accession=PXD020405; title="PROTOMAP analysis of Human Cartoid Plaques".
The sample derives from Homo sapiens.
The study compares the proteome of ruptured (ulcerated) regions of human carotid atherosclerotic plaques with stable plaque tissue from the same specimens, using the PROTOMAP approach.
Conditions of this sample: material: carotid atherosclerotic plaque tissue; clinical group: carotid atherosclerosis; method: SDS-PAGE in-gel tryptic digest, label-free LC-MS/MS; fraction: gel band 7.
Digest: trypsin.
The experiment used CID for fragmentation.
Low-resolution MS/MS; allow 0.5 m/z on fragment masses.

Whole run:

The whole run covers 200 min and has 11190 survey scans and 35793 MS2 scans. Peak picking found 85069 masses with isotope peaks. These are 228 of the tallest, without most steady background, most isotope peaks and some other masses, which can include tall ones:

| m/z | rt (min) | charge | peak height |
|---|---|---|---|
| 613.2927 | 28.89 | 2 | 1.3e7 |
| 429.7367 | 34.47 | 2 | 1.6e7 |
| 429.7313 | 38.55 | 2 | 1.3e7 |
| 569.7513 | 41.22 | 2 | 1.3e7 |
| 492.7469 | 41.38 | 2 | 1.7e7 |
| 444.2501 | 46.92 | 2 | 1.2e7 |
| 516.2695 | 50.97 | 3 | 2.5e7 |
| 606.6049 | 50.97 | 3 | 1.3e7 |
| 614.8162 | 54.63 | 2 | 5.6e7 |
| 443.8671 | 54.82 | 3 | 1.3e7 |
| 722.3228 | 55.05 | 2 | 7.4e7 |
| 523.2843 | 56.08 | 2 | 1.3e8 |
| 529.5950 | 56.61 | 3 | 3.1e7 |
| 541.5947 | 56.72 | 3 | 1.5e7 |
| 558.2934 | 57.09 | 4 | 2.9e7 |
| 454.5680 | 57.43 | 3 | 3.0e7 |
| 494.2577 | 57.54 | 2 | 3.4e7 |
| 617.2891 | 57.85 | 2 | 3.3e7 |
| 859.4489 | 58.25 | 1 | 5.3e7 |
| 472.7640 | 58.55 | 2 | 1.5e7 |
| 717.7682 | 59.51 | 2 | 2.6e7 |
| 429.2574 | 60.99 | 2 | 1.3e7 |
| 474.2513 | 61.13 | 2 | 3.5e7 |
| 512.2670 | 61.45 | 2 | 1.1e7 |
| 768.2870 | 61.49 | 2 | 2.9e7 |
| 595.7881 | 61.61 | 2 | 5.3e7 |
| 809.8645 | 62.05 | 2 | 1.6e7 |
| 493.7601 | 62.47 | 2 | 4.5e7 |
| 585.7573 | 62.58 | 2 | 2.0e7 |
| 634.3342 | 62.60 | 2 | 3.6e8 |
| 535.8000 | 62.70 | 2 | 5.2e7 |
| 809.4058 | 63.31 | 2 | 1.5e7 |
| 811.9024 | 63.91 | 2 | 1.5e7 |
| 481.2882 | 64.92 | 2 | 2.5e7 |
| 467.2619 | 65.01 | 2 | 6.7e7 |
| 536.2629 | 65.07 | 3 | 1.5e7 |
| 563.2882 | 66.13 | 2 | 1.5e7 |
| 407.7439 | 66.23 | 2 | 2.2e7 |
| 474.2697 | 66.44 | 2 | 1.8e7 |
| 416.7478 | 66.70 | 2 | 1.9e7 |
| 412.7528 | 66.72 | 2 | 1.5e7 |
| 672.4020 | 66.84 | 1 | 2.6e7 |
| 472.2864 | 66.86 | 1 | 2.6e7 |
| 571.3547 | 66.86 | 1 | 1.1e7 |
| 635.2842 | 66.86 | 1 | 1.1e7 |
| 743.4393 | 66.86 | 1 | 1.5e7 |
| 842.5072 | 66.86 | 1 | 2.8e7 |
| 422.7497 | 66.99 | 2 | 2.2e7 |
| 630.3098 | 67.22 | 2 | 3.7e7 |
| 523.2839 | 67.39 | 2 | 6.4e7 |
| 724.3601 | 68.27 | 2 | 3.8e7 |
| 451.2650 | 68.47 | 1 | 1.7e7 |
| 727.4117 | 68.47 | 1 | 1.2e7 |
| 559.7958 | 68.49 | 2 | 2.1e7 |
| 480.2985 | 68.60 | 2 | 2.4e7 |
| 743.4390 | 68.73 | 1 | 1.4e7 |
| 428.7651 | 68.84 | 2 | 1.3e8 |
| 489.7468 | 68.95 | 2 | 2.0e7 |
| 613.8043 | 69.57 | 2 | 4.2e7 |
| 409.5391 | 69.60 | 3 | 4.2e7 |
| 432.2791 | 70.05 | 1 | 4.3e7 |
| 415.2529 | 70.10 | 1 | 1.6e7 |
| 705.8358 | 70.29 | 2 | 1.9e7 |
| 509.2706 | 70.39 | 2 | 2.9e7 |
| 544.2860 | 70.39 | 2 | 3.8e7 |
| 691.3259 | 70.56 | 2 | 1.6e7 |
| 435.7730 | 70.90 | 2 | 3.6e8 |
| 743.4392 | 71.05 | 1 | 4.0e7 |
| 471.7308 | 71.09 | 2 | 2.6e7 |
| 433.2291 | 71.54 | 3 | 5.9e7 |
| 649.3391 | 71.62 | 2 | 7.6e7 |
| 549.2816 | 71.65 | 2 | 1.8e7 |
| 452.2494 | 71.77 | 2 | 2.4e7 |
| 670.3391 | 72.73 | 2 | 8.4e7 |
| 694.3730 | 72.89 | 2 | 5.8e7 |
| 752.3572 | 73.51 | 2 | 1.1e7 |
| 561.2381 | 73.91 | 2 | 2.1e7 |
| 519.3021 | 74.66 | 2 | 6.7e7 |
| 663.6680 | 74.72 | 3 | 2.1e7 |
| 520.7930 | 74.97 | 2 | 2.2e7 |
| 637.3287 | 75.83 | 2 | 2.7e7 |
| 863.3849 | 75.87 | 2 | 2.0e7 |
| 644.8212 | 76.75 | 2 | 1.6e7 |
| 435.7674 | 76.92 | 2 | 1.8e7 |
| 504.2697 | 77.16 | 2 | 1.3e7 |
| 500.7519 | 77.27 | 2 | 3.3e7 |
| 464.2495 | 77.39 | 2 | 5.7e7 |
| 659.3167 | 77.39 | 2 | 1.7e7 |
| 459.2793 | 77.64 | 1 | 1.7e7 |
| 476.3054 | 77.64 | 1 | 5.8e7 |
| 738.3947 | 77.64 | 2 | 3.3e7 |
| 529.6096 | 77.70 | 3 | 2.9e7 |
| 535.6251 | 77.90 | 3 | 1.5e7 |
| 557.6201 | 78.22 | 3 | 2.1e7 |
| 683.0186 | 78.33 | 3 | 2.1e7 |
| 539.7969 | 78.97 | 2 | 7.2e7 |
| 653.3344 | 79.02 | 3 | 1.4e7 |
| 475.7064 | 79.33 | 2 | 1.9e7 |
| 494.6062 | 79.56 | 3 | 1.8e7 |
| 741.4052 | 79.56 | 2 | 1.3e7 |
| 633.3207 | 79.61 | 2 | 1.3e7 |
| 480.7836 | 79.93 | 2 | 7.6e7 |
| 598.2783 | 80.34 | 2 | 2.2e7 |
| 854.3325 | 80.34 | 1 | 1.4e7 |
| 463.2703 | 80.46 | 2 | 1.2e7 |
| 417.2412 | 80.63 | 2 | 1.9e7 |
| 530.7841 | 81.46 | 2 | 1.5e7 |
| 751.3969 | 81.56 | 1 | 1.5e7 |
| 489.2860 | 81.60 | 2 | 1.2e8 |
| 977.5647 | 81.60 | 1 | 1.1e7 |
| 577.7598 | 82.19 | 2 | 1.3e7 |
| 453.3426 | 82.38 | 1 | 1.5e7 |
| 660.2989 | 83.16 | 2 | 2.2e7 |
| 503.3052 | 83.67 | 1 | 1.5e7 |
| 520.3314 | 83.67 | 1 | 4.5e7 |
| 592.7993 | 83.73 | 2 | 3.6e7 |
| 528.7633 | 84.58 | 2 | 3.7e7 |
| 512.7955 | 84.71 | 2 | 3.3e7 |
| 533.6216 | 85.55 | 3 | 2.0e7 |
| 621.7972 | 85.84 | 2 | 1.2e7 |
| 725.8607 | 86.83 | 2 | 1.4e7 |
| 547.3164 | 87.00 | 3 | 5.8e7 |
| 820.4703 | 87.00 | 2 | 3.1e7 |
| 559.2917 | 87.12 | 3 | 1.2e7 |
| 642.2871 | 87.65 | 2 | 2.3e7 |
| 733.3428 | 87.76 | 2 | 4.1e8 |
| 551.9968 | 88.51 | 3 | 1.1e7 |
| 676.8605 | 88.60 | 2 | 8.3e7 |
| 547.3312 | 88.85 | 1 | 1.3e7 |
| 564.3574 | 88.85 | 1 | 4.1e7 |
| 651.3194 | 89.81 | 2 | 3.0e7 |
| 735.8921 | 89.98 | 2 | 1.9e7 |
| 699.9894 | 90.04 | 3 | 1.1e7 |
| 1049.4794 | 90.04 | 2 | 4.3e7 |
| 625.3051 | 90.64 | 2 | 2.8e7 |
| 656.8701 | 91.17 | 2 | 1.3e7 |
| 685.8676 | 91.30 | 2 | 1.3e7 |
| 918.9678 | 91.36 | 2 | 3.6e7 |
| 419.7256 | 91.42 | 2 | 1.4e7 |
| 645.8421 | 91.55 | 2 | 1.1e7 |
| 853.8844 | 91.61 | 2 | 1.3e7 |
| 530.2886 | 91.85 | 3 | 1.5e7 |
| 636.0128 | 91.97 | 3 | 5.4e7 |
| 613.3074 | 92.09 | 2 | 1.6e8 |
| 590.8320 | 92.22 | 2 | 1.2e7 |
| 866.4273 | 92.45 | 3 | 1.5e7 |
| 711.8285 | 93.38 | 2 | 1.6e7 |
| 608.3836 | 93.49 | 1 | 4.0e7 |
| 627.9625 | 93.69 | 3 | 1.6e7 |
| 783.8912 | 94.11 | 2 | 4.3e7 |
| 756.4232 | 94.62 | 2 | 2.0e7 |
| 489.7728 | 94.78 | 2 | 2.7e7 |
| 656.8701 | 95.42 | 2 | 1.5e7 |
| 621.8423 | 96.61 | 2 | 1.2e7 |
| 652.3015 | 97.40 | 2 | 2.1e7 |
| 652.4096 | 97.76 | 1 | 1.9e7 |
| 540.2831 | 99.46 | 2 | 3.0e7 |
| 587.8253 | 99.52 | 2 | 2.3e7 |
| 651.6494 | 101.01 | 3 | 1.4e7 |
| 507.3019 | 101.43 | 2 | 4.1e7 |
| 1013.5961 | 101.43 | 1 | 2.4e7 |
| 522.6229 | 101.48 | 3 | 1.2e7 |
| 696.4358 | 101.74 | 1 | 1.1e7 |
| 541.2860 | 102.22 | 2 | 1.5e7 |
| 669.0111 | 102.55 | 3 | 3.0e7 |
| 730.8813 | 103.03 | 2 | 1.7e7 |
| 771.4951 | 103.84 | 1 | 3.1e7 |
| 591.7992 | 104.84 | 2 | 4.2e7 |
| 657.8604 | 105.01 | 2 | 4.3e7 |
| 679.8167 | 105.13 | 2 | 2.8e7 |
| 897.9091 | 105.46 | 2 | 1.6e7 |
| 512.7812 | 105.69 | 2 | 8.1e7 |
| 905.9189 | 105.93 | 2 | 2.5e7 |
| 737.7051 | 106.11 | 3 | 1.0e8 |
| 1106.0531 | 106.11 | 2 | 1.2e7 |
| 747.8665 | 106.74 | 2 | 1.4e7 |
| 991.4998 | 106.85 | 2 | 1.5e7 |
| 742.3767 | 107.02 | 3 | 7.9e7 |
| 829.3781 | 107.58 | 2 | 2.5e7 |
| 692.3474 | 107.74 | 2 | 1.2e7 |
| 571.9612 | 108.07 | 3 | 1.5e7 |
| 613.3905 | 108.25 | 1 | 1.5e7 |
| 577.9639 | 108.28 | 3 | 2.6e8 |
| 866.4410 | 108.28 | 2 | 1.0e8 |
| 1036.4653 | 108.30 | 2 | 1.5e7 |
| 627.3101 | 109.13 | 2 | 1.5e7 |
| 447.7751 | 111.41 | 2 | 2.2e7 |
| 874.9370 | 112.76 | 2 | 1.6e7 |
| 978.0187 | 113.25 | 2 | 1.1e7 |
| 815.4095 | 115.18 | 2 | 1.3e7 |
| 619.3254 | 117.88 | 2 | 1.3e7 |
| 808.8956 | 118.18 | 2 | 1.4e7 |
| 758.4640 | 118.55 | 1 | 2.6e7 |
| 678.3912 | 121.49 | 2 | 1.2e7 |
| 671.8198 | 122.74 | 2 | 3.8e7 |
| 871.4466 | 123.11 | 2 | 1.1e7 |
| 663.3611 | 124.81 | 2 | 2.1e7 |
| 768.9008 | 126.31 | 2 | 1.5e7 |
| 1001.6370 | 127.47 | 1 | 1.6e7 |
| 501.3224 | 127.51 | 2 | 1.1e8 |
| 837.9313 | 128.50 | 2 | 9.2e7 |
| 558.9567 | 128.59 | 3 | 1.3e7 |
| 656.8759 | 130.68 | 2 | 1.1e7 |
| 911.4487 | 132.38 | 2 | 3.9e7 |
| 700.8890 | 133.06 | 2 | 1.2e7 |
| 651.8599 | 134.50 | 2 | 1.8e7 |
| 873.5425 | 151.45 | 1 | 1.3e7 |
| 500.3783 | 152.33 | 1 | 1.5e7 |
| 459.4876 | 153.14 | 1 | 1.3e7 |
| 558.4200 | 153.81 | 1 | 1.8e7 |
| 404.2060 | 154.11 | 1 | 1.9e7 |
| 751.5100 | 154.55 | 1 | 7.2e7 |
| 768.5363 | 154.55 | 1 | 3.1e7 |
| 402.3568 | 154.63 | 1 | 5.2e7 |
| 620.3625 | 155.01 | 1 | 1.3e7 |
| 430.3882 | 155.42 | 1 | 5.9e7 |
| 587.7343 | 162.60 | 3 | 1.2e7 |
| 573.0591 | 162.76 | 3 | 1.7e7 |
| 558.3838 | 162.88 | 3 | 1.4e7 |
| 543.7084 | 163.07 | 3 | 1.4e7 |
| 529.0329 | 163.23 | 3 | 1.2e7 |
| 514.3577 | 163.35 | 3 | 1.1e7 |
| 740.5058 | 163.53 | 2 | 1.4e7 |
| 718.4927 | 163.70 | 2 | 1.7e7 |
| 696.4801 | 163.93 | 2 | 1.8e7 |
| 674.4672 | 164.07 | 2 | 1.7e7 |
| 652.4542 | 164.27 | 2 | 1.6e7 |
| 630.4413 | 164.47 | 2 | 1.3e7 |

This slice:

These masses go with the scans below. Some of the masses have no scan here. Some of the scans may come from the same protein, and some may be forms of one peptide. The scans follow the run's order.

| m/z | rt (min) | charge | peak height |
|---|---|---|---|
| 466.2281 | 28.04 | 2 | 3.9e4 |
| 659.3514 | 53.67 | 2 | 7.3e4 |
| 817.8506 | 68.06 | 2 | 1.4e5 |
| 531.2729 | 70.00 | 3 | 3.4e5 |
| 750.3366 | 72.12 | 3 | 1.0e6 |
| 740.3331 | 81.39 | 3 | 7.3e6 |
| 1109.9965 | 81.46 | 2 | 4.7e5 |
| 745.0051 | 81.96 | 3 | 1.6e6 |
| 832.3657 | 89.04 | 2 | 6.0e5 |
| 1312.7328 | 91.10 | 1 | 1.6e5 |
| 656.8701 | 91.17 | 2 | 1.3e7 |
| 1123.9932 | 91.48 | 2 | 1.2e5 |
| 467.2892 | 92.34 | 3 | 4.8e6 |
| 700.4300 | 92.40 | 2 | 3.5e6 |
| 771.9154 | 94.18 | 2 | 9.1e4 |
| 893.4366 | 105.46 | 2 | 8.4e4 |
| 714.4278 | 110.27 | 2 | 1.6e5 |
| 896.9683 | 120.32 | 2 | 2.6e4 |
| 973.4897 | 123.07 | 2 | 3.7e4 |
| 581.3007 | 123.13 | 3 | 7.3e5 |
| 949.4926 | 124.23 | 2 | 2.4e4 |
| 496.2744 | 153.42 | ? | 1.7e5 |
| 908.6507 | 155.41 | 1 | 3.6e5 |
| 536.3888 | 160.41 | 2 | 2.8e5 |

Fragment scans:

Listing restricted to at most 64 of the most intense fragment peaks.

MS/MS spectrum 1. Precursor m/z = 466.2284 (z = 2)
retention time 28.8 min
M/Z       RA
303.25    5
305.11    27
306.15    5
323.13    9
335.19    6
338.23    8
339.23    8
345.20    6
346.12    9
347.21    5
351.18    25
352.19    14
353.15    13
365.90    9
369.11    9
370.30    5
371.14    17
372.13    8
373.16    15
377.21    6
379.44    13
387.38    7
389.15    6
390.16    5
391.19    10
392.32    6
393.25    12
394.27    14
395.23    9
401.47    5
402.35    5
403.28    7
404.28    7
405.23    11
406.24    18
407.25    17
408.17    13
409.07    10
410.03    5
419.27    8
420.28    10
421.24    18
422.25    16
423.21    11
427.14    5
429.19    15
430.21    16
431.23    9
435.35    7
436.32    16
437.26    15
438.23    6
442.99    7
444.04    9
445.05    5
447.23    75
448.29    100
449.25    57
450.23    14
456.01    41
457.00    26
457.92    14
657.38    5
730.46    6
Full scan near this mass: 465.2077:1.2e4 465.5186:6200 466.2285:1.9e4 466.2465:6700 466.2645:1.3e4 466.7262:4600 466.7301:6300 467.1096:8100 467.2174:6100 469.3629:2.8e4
Peak assignments: no assignments
Candidate sequences: unidentified

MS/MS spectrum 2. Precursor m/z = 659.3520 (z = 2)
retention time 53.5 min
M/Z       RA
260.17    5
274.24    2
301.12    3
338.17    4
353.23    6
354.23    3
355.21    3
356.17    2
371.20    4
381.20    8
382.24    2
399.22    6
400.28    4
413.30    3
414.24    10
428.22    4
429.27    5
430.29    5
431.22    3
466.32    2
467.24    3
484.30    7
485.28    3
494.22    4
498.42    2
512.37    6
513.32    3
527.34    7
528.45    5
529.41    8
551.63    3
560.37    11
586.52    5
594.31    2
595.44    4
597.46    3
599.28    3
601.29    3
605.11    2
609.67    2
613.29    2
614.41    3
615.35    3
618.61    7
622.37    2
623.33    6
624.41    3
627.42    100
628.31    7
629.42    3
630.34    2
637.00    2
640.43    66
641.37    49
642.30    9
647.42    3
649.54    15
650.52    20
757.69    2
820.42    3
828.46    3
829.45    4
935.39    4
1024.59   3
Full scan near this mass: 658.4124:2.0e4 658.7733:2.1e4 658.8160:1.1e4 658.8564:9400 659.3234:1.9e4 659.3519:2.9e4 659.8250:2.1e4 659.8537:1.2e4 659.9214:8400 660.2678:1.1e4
Peak assignments: y6 (820.42), y7 (935.39), b5 (498.42), b9 (1024.59), y3-NH3 (414.24), y9 2+ or y4-H2O (560.37), precursor-H2O 2+ (650.52)
Candidate sequences:
#1 VVALDKNFHM(+15.99)K - probable

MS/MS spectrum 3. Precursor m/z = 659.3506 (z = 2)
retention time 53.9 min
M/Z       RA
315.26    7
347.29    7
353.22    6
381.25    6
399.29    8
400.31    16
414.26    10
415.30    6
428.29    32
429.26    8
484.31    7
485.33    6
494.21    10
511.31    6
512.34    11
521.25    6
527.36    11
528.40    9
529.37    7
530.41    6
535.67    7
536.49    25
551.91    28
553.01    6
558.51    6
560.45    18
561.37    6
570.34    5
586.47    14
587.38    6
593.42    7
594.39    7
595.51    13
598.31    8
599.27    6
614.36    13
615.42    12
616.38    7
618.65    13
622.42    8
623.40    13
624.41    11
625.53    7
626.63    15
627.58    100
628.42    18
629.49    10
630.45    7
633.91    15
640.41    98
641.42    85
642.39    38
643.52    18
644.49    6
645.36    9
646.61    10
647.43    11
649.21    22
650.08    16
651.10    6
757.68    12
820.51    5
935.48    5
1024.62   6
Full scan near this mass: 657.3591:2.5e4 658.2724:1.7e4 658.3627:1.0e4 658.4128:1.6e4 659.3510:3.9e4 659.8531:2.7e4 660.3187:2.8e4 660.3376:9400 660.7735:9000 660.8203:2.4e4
Same precursor as scan 2 and at about the same time. Recurring here: that scan's b9, y6 and y7.
Peak assignments: y6 (820.51), y7 (935.48), b9 (1024.62), b10 2+ (586.47), y3-NH3 (414.26), y9 2+ or y4-H2O (560.45)
Candidate sequences:
#1 VVALDKNFHM(+15.99)K - probable

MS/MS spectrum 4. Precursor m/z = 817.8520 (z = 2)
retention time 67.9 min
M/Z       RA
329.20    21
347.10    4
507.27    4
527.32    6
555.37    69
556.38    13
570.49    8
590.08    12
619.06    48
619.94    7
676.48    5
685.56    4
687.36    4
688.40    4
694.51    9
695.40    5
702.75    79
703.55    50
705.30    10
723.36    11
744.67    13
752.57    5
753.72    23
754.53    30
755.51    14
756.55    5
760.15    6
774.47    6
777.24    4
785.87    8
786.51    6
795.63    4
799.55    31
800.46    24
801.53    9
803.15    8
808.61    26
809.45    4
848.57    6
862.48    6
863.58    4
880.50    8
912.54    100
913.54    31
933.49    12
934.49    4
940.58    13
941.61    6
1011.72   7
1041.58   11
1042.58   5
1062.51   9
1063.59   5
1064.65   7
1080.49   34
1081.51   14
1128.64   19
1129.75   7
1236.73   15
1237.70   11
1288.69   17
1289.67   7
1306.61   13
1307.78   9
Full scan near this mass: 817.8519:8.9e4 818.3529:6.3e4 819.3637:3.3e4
Peak assignments: y5 (555.37), y8 (912.54), y9 (1041.58), y10 (1128.64), y11 (1288.69), y12 2+ (694.51), b3 (347.10), b4 (507.27), b6 (723.36), b8 (933.49), b9 (1080.49), b11 (1306.61), b6-H2O (705.30), b9-H2O (1062.51), b3-H2O or y3 (329.20), y5 iso1 (556.38), y8 iso1 (913.54), b8 iso1 (934.49), y9 iso1 (1042.58), b9-H2O iso1 (1063.59), b9 iso1 (1081.51), y10 iso1 (1129.75), y11 iso1 (1289.67), b11 iso1 (1307.78)
Candidate sequences:
#1 C(+57.02)SVC(+57.02)SEPIM(+15.99)PEPGR - secure

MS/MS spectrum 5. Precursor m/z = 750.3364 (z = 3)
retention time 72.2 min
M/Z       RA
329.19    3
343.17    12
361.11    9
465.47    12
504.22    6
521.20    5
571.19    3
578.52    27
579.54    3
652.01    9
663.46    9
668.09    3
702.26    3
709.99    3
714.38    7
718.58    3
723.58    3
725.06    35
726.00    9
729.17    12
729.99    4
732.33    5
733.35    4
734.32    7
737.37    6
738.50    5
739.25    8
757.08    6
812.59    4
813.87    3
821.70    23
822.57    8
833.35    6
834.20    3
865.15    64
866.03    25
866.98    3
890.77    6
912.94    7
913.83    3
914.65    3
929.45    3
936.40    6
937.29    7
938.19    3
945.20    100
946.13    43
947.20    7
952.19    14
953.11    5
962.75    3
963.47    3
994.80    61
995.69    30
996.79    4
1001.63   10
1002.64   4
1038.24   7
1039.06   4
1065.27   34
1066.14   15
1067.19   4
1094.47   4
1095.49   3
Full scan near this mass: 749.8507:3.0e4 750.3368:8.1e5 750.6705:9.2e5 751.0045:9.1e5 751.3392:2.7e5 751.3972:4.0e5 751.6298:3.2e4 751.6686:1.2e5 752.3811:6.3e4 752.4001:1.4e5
Peak assignments: y4 (504.22), y8 2+ (465.47), y10 2+ (578.52), y13 2+ (757.08), y14 2+ (821.70), y15 2+ (865.15), y16 2+ (945.20), y17 2+ (994.80), y17 3+ (663.46), b3 (361.11), b4 (521.20), b6 (737.37), b9 (1094.47), b3-H2O (343.17), y11 2+ or b11-H2O 2+ (652.01), b9 iso1 (1095.49)
Candidate sequences:
#1 C(+71.04)SVC(+57.02)SEPIM(+15.99)PEPGRDETVR - favoured

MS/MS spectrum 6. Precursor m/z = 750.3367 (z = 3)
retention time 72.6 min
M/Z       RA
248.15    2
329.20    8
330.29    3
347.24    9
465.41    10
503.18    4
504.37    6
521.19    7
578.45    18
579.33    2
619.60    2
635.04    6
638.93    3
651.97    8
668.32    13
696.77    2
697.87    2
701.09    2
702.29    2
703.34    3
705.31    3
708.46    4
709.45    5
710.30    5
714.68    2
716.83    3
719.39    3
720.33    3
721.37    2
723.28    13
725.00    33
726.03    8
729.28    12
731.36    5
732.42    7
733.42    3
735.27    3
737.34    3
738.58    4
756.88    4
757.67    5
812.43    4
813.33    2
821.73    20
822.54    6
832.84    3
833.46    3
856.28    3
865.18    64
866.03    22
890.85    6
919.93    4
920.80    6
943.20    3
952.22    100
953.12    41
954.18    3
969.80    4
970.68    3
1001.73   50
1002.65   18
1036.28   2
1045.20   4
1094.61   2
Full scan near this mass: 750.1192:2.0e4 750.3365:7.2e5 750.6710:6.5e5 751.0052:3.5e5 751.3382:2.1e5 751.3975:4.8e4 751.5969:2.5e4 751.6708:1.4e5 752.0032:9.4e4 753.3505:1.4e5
Peak assignments: y4 (504.37), y8 2+ (465.41), y10 2+ (578.45), y12 2+ (708.46), y14 2+ (821.73), y15 2+ (865.18), y16 2+ (952.22), y17 2+ (1001.73), y17 3+ (668.32), y18 2+ (1045.20), b2 (248.15), b3 (347.24), b4 (521.19), b6 (737.34), b9 (1094.61), b3-H2O (329.20), b6-H2O (719.39), b13-H2O 2+ or b13-NH3 2+ (729.28)
Candidate sequences:
#1 C(+57.02)SVC(+71.04)SEPIM(+15.99)PEPGRDETVR - favoured

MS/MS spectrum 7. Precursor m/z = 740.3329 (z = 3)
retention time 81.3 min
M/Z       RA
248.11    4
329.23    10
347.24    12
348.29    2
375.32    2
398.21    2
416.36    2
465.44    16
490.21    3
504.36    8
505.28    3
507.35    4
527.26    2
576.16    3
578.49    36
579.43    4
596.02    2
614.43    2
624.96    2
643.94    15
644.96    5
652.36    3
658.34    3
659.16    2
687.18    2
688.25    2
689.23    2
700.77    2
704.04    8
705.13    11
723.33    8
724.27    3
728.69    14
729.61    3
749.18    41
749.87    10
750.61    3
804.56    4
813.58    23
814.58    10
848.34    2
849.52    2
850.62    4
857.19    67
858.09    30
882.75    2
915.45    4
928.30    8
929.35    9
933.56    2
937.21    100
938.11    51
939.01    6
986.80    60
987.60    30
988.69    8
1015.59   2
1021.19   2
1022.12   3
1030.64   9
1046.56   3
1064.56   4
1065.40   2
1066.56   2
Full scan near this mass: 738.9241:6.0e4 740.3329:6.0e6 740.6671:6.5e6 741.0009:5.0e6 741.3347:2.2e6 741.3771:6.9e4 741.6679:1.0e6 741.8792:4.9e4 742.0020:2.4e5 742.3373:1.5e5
Compared with scan 4, the neutral mass is about 584.29 Da heavier. Recurring here: that scan's b3, b4, b6 and b8. Shifted by that mass, divided by the ion's charge: scan 4's y12 2+ to 986.80 (y17 2+ here).
Peak assignments: y3 (375.32), y4 (504.36), y8 (929.35), y8 2+ (465.44), y10 2+ (578.49), y11 2+ (643.94), y13 2+ (749.18), y14 2+ (813.58), y15 2+ (857.19), y16 2+ (937.21), y17 2+ (986.80), b2 (248.11), b3 (347.24), b4 (507.35), b6 (723.33), b8 (933.56), b9 (1064.56), b3-H2O (329.23), b6-H2O (705.13), b8-H2O (915.45), y4 iso1 (505.28), b6 iso1 (724.27), b9 iso1 (1065.40)
Candidate sequences:
#1 C(+57.02)SVC(+57.02)SEPIMPEPGRDETVR - secure

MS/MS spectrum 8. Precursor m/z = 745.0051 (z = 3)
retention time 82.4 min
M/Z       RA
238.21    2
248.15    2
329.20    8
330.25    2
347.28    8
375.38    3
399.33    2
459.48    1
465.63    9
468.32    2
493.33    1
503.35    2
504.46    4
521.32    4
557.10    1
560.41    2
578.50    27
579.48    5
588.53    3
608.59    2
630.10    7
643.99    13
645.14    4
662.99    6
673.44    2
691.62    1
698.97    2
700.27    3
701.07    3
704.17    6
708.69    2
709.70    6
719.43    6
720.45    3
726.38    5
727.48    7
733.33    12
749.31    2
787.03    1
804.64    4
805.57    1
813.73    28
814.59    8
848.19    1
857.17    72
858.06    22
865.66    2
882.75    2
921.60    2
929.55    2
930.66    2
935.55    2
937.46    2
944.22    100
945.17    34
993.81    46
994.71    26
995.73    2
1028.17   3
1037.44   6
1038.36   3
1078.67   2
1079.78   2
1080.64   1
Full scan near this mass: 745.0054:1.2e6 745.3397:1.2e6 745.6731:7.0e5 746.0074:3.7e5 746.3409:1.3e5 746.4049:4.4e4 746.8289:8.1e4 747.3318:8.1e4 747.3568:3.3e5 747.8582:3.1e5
Against scan 7, this peptide measures about 14.02 Da heavier. Recurring here: that scan's b2, b3, y3, y4, y8 2+, y10 2+, y14 2+ and y15 2+. Moved by the same mass, divided by the ion's charge: scan 7's y16 2+ to 944.22, y17 2+ to 993.81.
Peak assignments: y3 (375.38), y4 (504.46), y8 2+ (465.63), y10 2+ (578.50), y12 2+ (700.27), y14 2+ (813.73), y15 2+ (857.17), y16 2+ (944.22), y17 2+ (993.81), b2 (248.15), b3 (347.28), b10 2+ (588.53), b15 2+ (865.66), b3-H2O (329.20), y11 2+ or b11-H2O 2+ (643.99)
Candidate sequences:
#1 C(+57.02)SVC(+71.04)SEPIMPEPGRDETVR - favoured

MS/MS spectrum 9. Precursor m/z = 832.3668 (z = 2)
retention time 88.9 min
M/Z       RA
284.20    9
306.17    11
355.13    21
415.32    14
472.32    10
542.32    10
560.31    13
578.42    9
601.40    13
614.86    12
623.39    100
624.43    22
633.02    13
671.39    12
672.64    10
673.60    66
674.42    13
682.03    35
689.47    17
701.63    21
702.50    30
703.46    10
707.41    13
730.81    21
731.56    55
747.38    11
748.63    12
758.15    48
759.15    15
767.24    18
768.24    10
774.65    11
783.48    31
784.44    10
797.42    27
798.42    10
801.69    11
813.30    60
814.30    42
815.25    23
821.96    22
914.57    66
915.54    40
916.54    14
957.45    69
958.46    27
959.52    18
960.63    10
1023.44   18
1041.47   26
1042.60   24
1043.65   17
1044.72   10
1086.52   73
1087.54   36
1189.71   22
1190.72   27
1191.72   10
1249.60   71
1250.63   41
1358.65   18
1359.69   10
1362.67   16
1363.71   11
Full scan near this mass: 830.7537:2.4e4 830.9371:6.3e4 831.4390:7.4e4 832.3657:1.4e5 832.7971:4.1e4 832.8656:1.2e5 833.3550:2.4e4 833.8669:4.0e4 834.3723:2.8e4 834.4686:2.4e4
Peak assignments: y2 (306.17), y5 (623.39), y6 (783.48), y7 (957.45), y8 (1086.52), y9 (1249.60), y10 (1362.67), y10 2+ (682.03), y11 2+ (731.56), b4 (415.32), b5 (578.42), b6 (707.41), b8 (1041.47), b11 (1358.65), b3-H2O (284.20), b5-H2O (560.31), b6-H2O (689.47), b8-H2O (1023.44), y5 iso1 (624.43), y6 iso1 (784.44), y7 iso1 (958.46), y8 iso1 (1087.54), y9 iso1 (1250.63), b11 iso1 (1359.69), y10 iso1 (1363.71)
Candidate sequences:
#1 TTVLYEC(+71.04)C(+57.02)PGYMR - probable

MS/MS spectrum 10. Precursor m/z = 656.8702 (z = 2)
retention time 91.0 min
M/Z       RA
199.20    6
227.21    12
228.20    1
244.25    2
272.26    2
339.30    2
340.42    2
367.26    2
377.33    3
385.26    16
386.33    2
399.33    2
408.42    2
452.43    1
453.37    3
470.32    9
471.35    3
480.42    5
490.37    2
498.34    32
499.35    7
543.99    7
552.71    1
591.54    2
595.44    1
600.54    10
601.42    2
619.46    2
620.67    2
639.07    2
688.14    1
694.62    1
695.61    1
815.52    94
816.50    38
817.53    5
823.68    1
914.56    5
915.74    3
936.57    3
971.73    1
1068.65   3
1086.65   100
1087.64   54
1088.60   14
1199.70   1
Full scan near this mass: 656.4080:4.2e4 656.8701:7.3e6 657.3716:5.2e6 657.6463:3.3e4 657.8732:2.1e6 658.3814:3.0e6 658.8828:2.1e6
Peak assignments: y3 (377.33), y4 (490.37), y5 (619.46), y7 (815.52), y8 (914.56), y10 (1086.65), y10 2+ (543.99), y11 2+ (600.54), b2 (227.21), b5 (498.34), b6 (595.44), b9 (936.57), y10-H2O (1068.65), b5-H2O (480.42), a2 (199.20), a5 (470.32), b5 iso1 (499.35), y7 iso1 (816.50), y8 iso1 (915.74), y10 iso1 (1087.64)
Candidate sequences:
#1 IIDGVPVEITEK - secure

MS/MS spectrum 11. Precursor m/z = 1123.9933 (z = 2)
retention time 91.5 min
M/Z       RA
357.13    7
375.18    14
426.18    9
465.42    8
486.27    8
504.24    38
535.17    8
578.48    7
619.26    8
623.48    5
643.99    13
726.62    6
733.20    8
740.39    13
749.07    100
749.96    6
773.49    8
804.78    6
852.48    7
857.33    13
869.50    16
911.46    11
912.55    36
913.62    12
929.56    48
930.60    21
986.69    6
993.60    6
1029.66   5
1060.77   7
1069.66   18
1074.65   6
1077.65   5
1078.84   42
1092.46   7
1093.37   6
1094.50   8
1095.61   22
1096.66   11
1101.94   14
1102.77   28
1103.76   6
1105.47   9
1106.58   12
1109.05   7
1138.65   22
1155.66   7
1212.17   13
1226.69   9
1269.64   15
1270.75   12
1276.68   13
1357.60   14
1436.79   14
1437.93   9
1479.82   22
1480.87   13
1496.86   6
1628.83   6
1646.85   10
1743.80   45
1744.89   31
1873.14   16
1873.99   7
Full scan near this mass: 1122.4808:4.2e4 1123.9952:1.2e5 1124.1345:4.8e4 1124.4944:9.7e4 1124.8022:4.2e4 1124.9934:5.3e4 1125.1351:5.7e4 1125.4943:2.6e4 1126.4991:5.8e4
Against scan 7, this peptide measures about 28.00 Da heavier. Recurring here: scan 7's y4, y8, y10 2+, y11 2+, y13 2+, y15 2+ and y17 2+. Shifted by that mass: scan 7's b4 to 535.17, b9 to 1092.46.
Peak assignments: y4 (504.24), y5 (619.26), y8 (929.56), y10 (1155.66), y10 2+ (578.48), y11 2+ (643.99), y13 (1496.86), y13 2+ (749.07), y15 2+ (857.33), y16 (1873.14), y17 2+ (986.69), b4 (535.17), b9 (1092.46), b14 (1628.83), b15 (1743.80), y4-H2O (486.27), y8-H2O (911.46), y8-NH3 (912.55), y10-NH3 (1138.65), y11-NH3 (1269.64), y13-NH3 (1479.82), b3-H2O (357.13), b6-H2O (733.20), b9-H2O (1074.65), b3 or y3 (375.18), y8-NH3 iso1 (913.62), y8 iso1 (930.60), b9 iso1 (1093.37), y11-NH3 iso1 (1270.75), y13-NH3 iso1 (1480.87), b15 iso1 (1744.89), y16 iso1 (1873.99)
Candidate sequences:
#1 (+27.99)-C(+57.02)SVC(+57.02)SEPIMPEPGRDETVR - probable

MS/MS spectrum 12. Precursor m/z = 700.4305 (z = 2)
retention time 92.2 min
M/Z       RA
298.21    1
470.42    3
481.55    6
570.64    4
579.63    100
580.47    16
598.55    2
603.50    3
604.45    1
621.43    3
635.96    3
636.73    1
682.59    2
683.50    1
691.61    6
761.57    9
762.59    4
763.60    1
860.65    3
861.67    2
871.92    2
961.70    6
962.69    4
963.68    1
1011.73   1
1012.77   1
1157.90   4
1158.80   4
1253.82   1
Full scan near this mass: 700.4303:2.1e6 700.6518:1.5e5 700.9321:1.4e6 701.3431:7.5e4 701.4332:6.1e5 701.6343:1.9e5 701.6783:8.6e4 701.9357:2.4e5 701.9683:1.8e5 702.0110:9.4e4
Peak assignments: y4 (470.42), y5 (598.55), y6 (761.57), y7 (860.65), y8 (961.70), y8 2+ (481.55), y10 (1157.90), y10 2+ (579.63), y11 2+ (635.96), b6-H2O (621.43), precursor-H2O 2+ (691.61), y6 iso1 (762.59), y7 iso1 (861.67), y8 iso1 (962.69)
Candidate sequences:
#1 EIPVTVYKPIIK - secure

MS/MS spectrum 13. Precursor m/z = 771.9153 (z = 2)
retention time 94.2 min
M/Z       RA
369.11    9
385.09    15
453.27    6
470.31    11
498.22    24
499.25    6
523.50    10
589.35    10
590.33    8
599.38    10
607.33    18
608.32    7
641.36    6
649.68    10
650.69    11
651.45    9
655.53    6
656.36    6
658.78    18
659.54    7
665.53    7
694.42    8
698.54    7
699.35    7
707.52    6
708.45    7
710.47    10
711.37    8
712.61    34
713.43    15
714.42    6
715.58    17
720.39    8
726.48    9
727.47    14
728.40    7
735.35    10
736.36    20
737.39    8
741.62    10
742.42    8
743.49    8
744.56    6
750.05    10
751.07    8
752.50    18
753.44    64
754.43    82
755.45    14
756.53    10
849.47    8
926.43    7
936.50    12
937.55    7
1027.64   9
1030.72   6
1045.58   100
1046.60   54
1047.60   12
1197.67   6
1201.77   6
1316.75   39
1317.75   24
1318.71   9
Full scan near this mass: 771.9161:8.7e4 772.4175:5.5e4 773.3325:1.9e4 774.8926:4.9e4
Compared with scan 10, the neutral mass is about 230.09 Da heavier. Shared peaks include that scan's b5 and b9. Moved by the same mass: that scan's y3 to 607.33 (y5 here), y4 to 720.39 (y6 here), y5 to 849.47 (y7 here), y7 to 1045.58 (y9 here), y10 to 1316.75 (y12 here).
Peak assignments: y5 (607.33), y6 (720.39), y7 (849.47), y9 (1045.58), y9 2+ (523.50), y11 (1201.77), y12 (1316.75), y12 2+ (658.78), y13 2+ (715.58), b5 (498.22), b7 (694.42), b9 (936.50), b13 2+ (712.61), y5-H2O (589.35), y9-H2O (1027.64), a5 (470.31), b5 iso1 (499.25), y5 iso1 (608.32), b9 iso1 (937.55), y9 iso1 (1046.60), y12 iso1 (1317.75)
Candidate sequences:
#1 IIDGVPVEITEKET - secure

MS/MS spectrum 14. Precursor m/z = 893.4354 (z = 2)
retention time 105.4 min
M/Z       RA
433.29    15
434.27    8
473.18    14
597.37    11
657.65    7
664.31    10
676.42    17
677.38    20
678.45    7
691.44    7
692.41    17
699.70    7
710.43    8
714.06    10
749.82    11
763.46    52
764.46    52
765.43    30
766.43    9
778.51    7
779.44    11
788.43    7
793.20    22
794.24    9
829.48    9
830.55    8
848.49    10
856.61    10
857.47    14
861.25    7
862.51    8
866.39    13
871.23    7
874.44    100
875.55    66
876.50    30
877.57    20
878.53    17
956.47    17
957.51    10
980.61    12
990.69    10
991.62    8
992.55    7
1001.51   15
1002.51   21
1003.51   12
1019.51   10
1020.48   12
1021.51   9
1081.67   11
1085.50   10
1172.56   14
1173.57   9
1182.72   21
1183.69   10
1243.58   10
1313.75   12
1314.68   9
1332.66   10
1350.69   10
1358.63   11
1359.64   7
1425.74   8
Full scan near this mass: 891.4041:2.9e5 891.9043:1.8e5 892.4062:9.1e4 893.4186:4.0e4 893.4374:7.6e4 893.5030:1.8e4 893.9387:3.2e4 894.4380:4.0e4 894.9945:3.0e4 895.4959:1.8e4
Peak assignments: y5 (597.37), y6 (710.43), y9 (980.61), y10 (1081.67), y11 (1182.72), y12 (1313.75), y12 2+ (657.65), y13 2+ (714.06), b4 (473.18), b13 (1425.74), y6-H2O (692.41), b7-H2O (788.43), b11-NH3 (1172.56), a6 (677.38), a7 (778.51), b11-NH3 iso1 (1173.57), y11 iso1 (1183.69), y12 iso1 (1314.68)
Candidate sequences:
#1 (+27.99)-ESDIMTTNGVIHVVDK - outside chance
#2 ES(+27.99)DIMTTNGVIHVVDK - outside chance

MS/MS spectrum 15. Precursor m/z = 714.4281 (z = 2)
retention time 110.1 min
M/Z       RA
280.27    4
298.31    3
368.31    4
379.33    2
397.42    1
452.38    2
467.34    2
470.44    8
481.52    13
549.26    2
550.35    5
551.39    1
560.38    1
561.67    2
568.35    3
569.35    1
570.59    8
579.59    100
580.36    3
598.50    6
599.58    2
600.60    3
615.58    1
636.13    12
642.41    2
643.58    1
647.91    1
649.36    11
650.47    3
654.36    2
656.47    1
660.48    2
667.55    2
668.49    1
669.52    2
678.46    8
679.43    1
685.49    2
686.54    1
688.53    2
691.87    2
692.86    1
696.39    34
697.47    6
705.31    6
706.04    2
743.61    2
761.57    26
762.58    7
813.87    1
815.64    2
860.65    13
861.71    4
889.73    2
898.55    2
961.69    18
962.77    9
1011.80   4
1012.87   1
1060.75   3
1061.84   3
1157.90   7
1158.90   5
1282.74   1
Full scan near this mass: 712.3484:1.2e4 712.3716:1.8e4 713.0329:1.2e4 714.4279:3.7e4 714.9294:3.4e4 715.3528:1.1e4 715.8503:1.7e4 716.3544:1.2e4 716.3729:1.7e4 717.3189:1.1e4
Compared with scan 12, this peptide measures about 28.00 Da heavier. The peaks in common include that scan's y5, y6, y7, y8, y8 2+, y10, y10 2+ and y11 2+.
Peak assignments: y4 (470.44), y5 (598.50), y6 (761.57), y7 (860.65), y8 (961.69), y8 2+ (481.52), y9 (1060.75), y10 (1157.90), y10 2+ (579.59), y11 2+ (636.13), b3 (368.31), b4 (467.34), b5 (568.35), y4-H2O (452.38), y10-H2O 2+ (570.59), b5-H2O (550.35), b6-H2O (649.36), b5-H2O iso1 (551.39), b5 iso1 (569.35), y5 iso1 (599.58), b6-H2O iso1 (650.47), y6 iso1 (762.58), y7 iso1 (861.71), y8 iso1 (962.77), y9 iso1 (1061.84), y10 iso1 (1158.90)
Candidate sequences:
#1 (+27.99)-EIPVTVYKPIIK - probable

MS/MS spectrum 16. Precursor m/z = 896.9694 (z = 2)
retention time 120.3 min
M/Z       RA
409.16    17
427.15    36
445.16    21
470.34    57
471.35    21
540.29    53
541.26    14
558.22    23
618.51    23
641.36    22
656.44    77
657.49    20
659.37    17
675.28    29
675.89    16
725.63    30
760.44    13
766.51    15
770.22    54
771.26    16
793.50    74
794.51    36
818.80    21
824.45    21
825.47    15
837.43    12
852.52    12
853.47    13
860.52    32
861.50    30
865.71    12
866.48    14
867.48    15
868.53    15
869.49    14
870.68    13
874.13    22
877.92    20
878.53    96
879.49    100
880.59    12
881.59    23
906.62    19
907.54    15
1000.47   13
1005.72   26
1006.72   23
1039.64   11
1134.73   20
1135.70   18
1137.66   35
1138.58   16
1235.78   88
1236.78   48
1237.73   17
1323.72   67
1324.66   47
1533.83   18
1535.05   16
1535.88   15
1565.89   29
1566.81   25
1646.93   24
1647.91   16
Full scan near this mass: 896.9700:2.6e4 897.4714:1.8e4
Peak assignments: y4 (470.34), y6 (656.44), y7 (793.50), y8 (906.62), y9 (1005.72), y10 (1134.73), y11 (1235.78), y11 2+ (618.51), y13 2+ (725.63), y15 2+ (818.80), b4 (445.16), b5 (558.22), b6 (659.37), b9 (1000.47), b10 (1137.66), b12 (1323.72), b14 (1533.83), b15 (1646.93), b4-H2O (427.15), b5-H2O (540.29), b6-H2O (641.36), a7 (760.44), y4 iso1 (471.35), b5-H2O iso1 (541.26), y6 iso1 (657.49), y7 iso1 (794.51), y10 iso1 (1135.70), b10 iso1 (1138.58), y11 iso1 (1236.78), b12 iso1 (1324.66), b15 iso1 (1647.91)
Candidate sequences:
#1 (+27.99)-EGETITEVIHGEPIIK - probable

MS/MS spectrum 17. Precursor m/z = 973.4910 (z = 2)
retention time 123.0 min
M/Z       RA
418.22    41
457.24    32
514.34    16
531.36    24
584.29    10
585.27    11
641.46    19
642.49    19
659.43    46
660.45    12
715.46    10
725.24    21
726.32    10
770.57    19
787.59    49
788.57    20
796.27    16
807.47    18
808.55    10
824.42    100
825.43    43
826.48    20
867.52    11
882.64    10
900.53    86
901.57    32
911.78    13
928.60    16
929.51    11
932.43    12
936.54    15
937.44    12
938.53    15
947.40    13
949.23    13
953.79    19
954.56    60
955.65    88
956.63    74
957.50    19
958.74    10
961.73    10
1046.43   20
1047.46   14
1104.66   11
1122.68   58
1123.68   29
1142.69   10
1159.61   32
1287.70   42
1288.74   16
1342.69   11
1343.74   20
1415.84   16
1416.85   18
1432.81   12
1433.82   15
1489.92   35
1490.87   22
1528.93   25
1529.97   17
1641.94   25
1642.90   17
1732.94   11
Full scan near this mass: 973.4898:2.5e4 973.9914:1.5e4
Peak assignments: y4 (418.22), y5 (531.36), y6 (659.43), y7 (787.59), y8 (900.53), y10 (1122.68), y13 (1432.81), y14 (1489.92), y16 (1732.94), b4 (457.24), b5 (514.34), b7 (725.24), b8 (824.42), b10 (1046.43), b11 (1159.61), b12 (1287.70), b14 (1528.93), b15 (1641.94), y6-H2O (641.46), y6-NH3 (642.49), y8-H2O (882.64), y10-H2O (1104.66), b8-NH3 (807.47), b13 or y13-NH3 (1415.84), y6 iso1 (660.45), b7 iso1 (726.32), y7 iso1 (788.57), b8-NH3 iso1 (808.55), b8 iso1 (825.43), y8 iso1 (901.57), b10 iso1 (1047.46), y10 iso1 (1123.68), b12 iso1 (1288.74), y14 iso1 (1490.87), b14 iso1 (1529.97), b15 iso1 (1642.90)
Candidate sequences:
#1 GRDQGPNVC(+47.98)ALQQILGTK - probable

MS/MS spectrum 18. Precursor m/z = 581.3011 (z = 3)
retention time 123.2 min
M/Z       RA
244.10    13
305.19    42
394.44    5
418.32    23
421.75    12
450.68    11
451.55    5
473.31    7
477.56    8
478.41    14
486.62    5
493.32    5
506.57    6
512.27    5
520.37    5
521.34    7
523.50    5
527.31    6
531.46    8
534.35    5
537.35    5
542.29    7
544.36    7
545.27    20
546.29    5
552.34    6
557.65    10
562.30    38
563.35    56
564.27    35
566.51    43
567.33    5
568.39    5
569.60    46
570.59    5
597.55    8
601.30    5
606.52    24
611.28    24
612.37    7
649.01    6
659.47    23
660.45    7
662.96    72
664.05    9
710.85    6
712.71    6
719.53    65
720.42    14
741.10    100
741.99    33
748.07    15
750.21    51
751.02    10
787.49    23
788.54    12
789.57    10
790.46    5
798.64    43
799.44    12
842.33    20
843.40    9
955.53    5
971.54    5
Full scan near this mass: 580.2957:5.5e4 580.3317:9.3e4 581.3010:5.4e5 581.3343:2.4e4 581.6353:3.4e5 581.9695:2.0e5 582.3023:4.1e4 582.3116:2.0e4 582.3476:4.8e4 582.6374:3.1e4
Compared with scan 17, the neutral mass is about 204.09 Da lighter. The peaks in common include scan 17's y4, y5, y6 and y7. Shifted by that mass: scan 17's b10 to 842.33 (b8 here), b11 to 955.53 (b9 here).
Peak assignments: y3 (305.19), y4 (418.32), y5 (531.46), y6 (659.47), y7 (787.49), y8 2+ (450.68), y9 (971.54), y10 2+ (566.51), y14 2+ (750.21), b2 (244.10), b5 (512.27), b6 (611.28), b8 (842.33), b8 2+ (421.75), b9 (955.53), b9 2+ (478.41), b10 2+ (542.29), b11 2+ (606.52), b12 2+ (662.96), b13 2+ (719.53), b14 2+ (748.07), b15 2+ (798.64), b11-H2O 2+ (597.55), b6 iso1 (612.37), y6 iso1 (660.45), y7 iso1 (788.54), b8 iso1 (843.40)
Candidate sequences:
#1 DQGPNVC(+57.02)ALQQILGTK - secure

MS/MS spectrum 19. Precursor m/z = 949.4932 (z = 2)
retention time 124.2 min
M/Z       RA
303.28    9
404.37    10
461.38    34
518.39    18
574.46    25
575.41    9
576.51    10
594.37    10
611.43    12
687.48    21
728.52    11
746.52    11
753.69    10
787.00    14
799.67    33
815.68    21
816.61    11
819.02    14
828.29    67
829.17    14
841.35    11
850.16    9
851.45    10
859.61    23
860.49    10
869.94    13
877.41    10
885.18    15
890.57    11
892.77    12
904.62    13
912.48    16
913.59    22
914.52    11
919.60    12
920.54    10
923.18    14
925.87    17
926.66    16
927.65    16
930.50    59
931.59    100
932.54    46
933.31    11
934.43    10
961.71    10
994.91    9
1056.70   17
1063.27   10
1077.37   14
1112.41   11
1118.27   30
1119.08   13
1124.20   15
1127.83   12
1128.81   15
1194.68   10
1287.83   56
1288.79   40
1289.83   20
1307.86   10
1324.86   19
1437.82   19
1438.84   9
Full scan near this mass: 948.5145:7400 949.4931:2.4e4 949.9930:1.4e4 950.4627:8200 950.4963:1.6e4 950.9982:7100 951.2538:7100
Peak assignments: y2 (303.28), y3 (404.37), y4 (461.38), y5 (574.46), y6 (687.48), y7 (815.68), y9 (1056.70), y10 (1127.83), y11 (1287.83), y14 2+ (799.67), y15 2+ (828.29), b6 (611.43), b12 (1324.86), b13 (1437.82), b6-NH3 (594.37), b11-NH3 (1194.68), y5 iso1 (575.41), y7 iso1 (816.61), y11 iso1 (1288.79), b13 iso1 (1438.84)
Candidate sequences:
#1 DQGPNVC(+57.02)ALQQILGTK(+27.99)K - uncertain
#2 DQGPNVC(+57.02)ALQQILGT(+27.99)KK - outside chance
#3 DQGPNVC(+57.02)ALQQILGTKK(+27.99) - outside chance

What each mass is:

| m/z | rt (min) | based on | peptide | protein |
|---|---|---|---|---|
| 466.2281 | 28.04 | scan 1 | unlabelled | - |
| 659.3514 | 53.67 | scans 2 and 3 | VVALDKNFHM(+15.99)K | ZYX |
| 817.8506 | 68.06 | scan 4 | C(+57.02)SVC(+57.02)SEPIM(+15.99)PEPGR | ZYX |
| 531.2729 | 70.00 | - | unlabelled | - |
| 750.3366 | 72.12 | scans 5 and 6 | C(+57.02)SVC(+71.04)SEPIM(+15.99)PEPGRDETVR (uncertain) | ZYX, if the peptide is right |
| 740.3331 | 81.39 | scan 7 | C(+57.02)SVC(+57.02)SEPIMPEPGRDETVR | ZYX |
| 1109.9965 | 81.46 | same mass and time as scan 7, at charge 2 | C(+57.02)SVC(+57.02)SEPIMPEPGRDETVR | ZYX |
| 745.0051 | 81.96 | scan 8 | C(+57.02)SVC(+71.04)SEPIMPEPGRDETVR (uncertain) | ZYX, if the peptide is right |
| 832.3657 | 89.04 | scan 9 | TTVLYEC(+71.04)C(+57.02)PGYMR | POSTN |
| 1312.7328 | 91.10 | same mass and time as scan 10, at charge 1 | IIDGVPVEITEK | POSTN |
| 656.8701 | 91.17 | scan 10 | IIDGVPVEITEK | POSTN |
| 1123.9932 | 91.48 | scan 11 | (+27.99)-C(+57.02)SVC(+57.02)SEPIMPEPGRDETVR | ZYX |
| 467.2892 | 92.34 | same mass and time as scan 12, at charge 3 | EIPVTVYKPIIK | a variant or close relative of POSTN |
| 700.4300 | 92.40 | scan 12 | EIPVTVYKPIIK | a variant or close relative of POSTN |
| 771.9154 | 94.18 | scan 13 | IIDGVPVEITEKET | POSTN |
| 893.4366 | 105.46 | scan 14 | (+27.99)-ESDIMTTNGVIHVVDK (only a guess) | POSTN, if the peptide is right |
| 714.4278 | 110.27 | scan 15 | (+27.99)-EIPVTVYKPIIK | a variant or close relative of POSTN |
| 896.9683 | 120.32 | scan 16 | (+27.99)-EGETITEVIHGEPIIK | POSTN |
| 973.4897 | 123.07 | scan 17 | GRDQGPNVC(+47.98)ALQQILGTK | POSTN |
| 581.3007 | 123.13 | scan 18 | DQGPNVC(+57.02)ALQQILGTK | POSTN |
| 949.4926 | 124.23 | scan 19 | DQGPNVC(+57.02)ALQQILGTK(+27.99)K (site uncertain) | POSTN |
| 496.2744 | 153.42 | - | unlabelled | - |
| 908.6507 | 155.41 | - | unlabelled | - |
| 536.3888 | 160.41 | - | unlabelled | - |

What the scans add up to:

- Scans 2, 3, 4, 7 and 11: 3 peptides of Zyxin (ZYX, Q15942). These scans cover residues 504-533 of its 572 residues. Scans 5, 6 and 8 may belong here too.
- Scans 9, 10, 12, 13, 15, 16, 17, 18 and 19: 8 peptides of Periostin (POSTN, Q15063) or of its close relatives. Scan 14 may belong here too.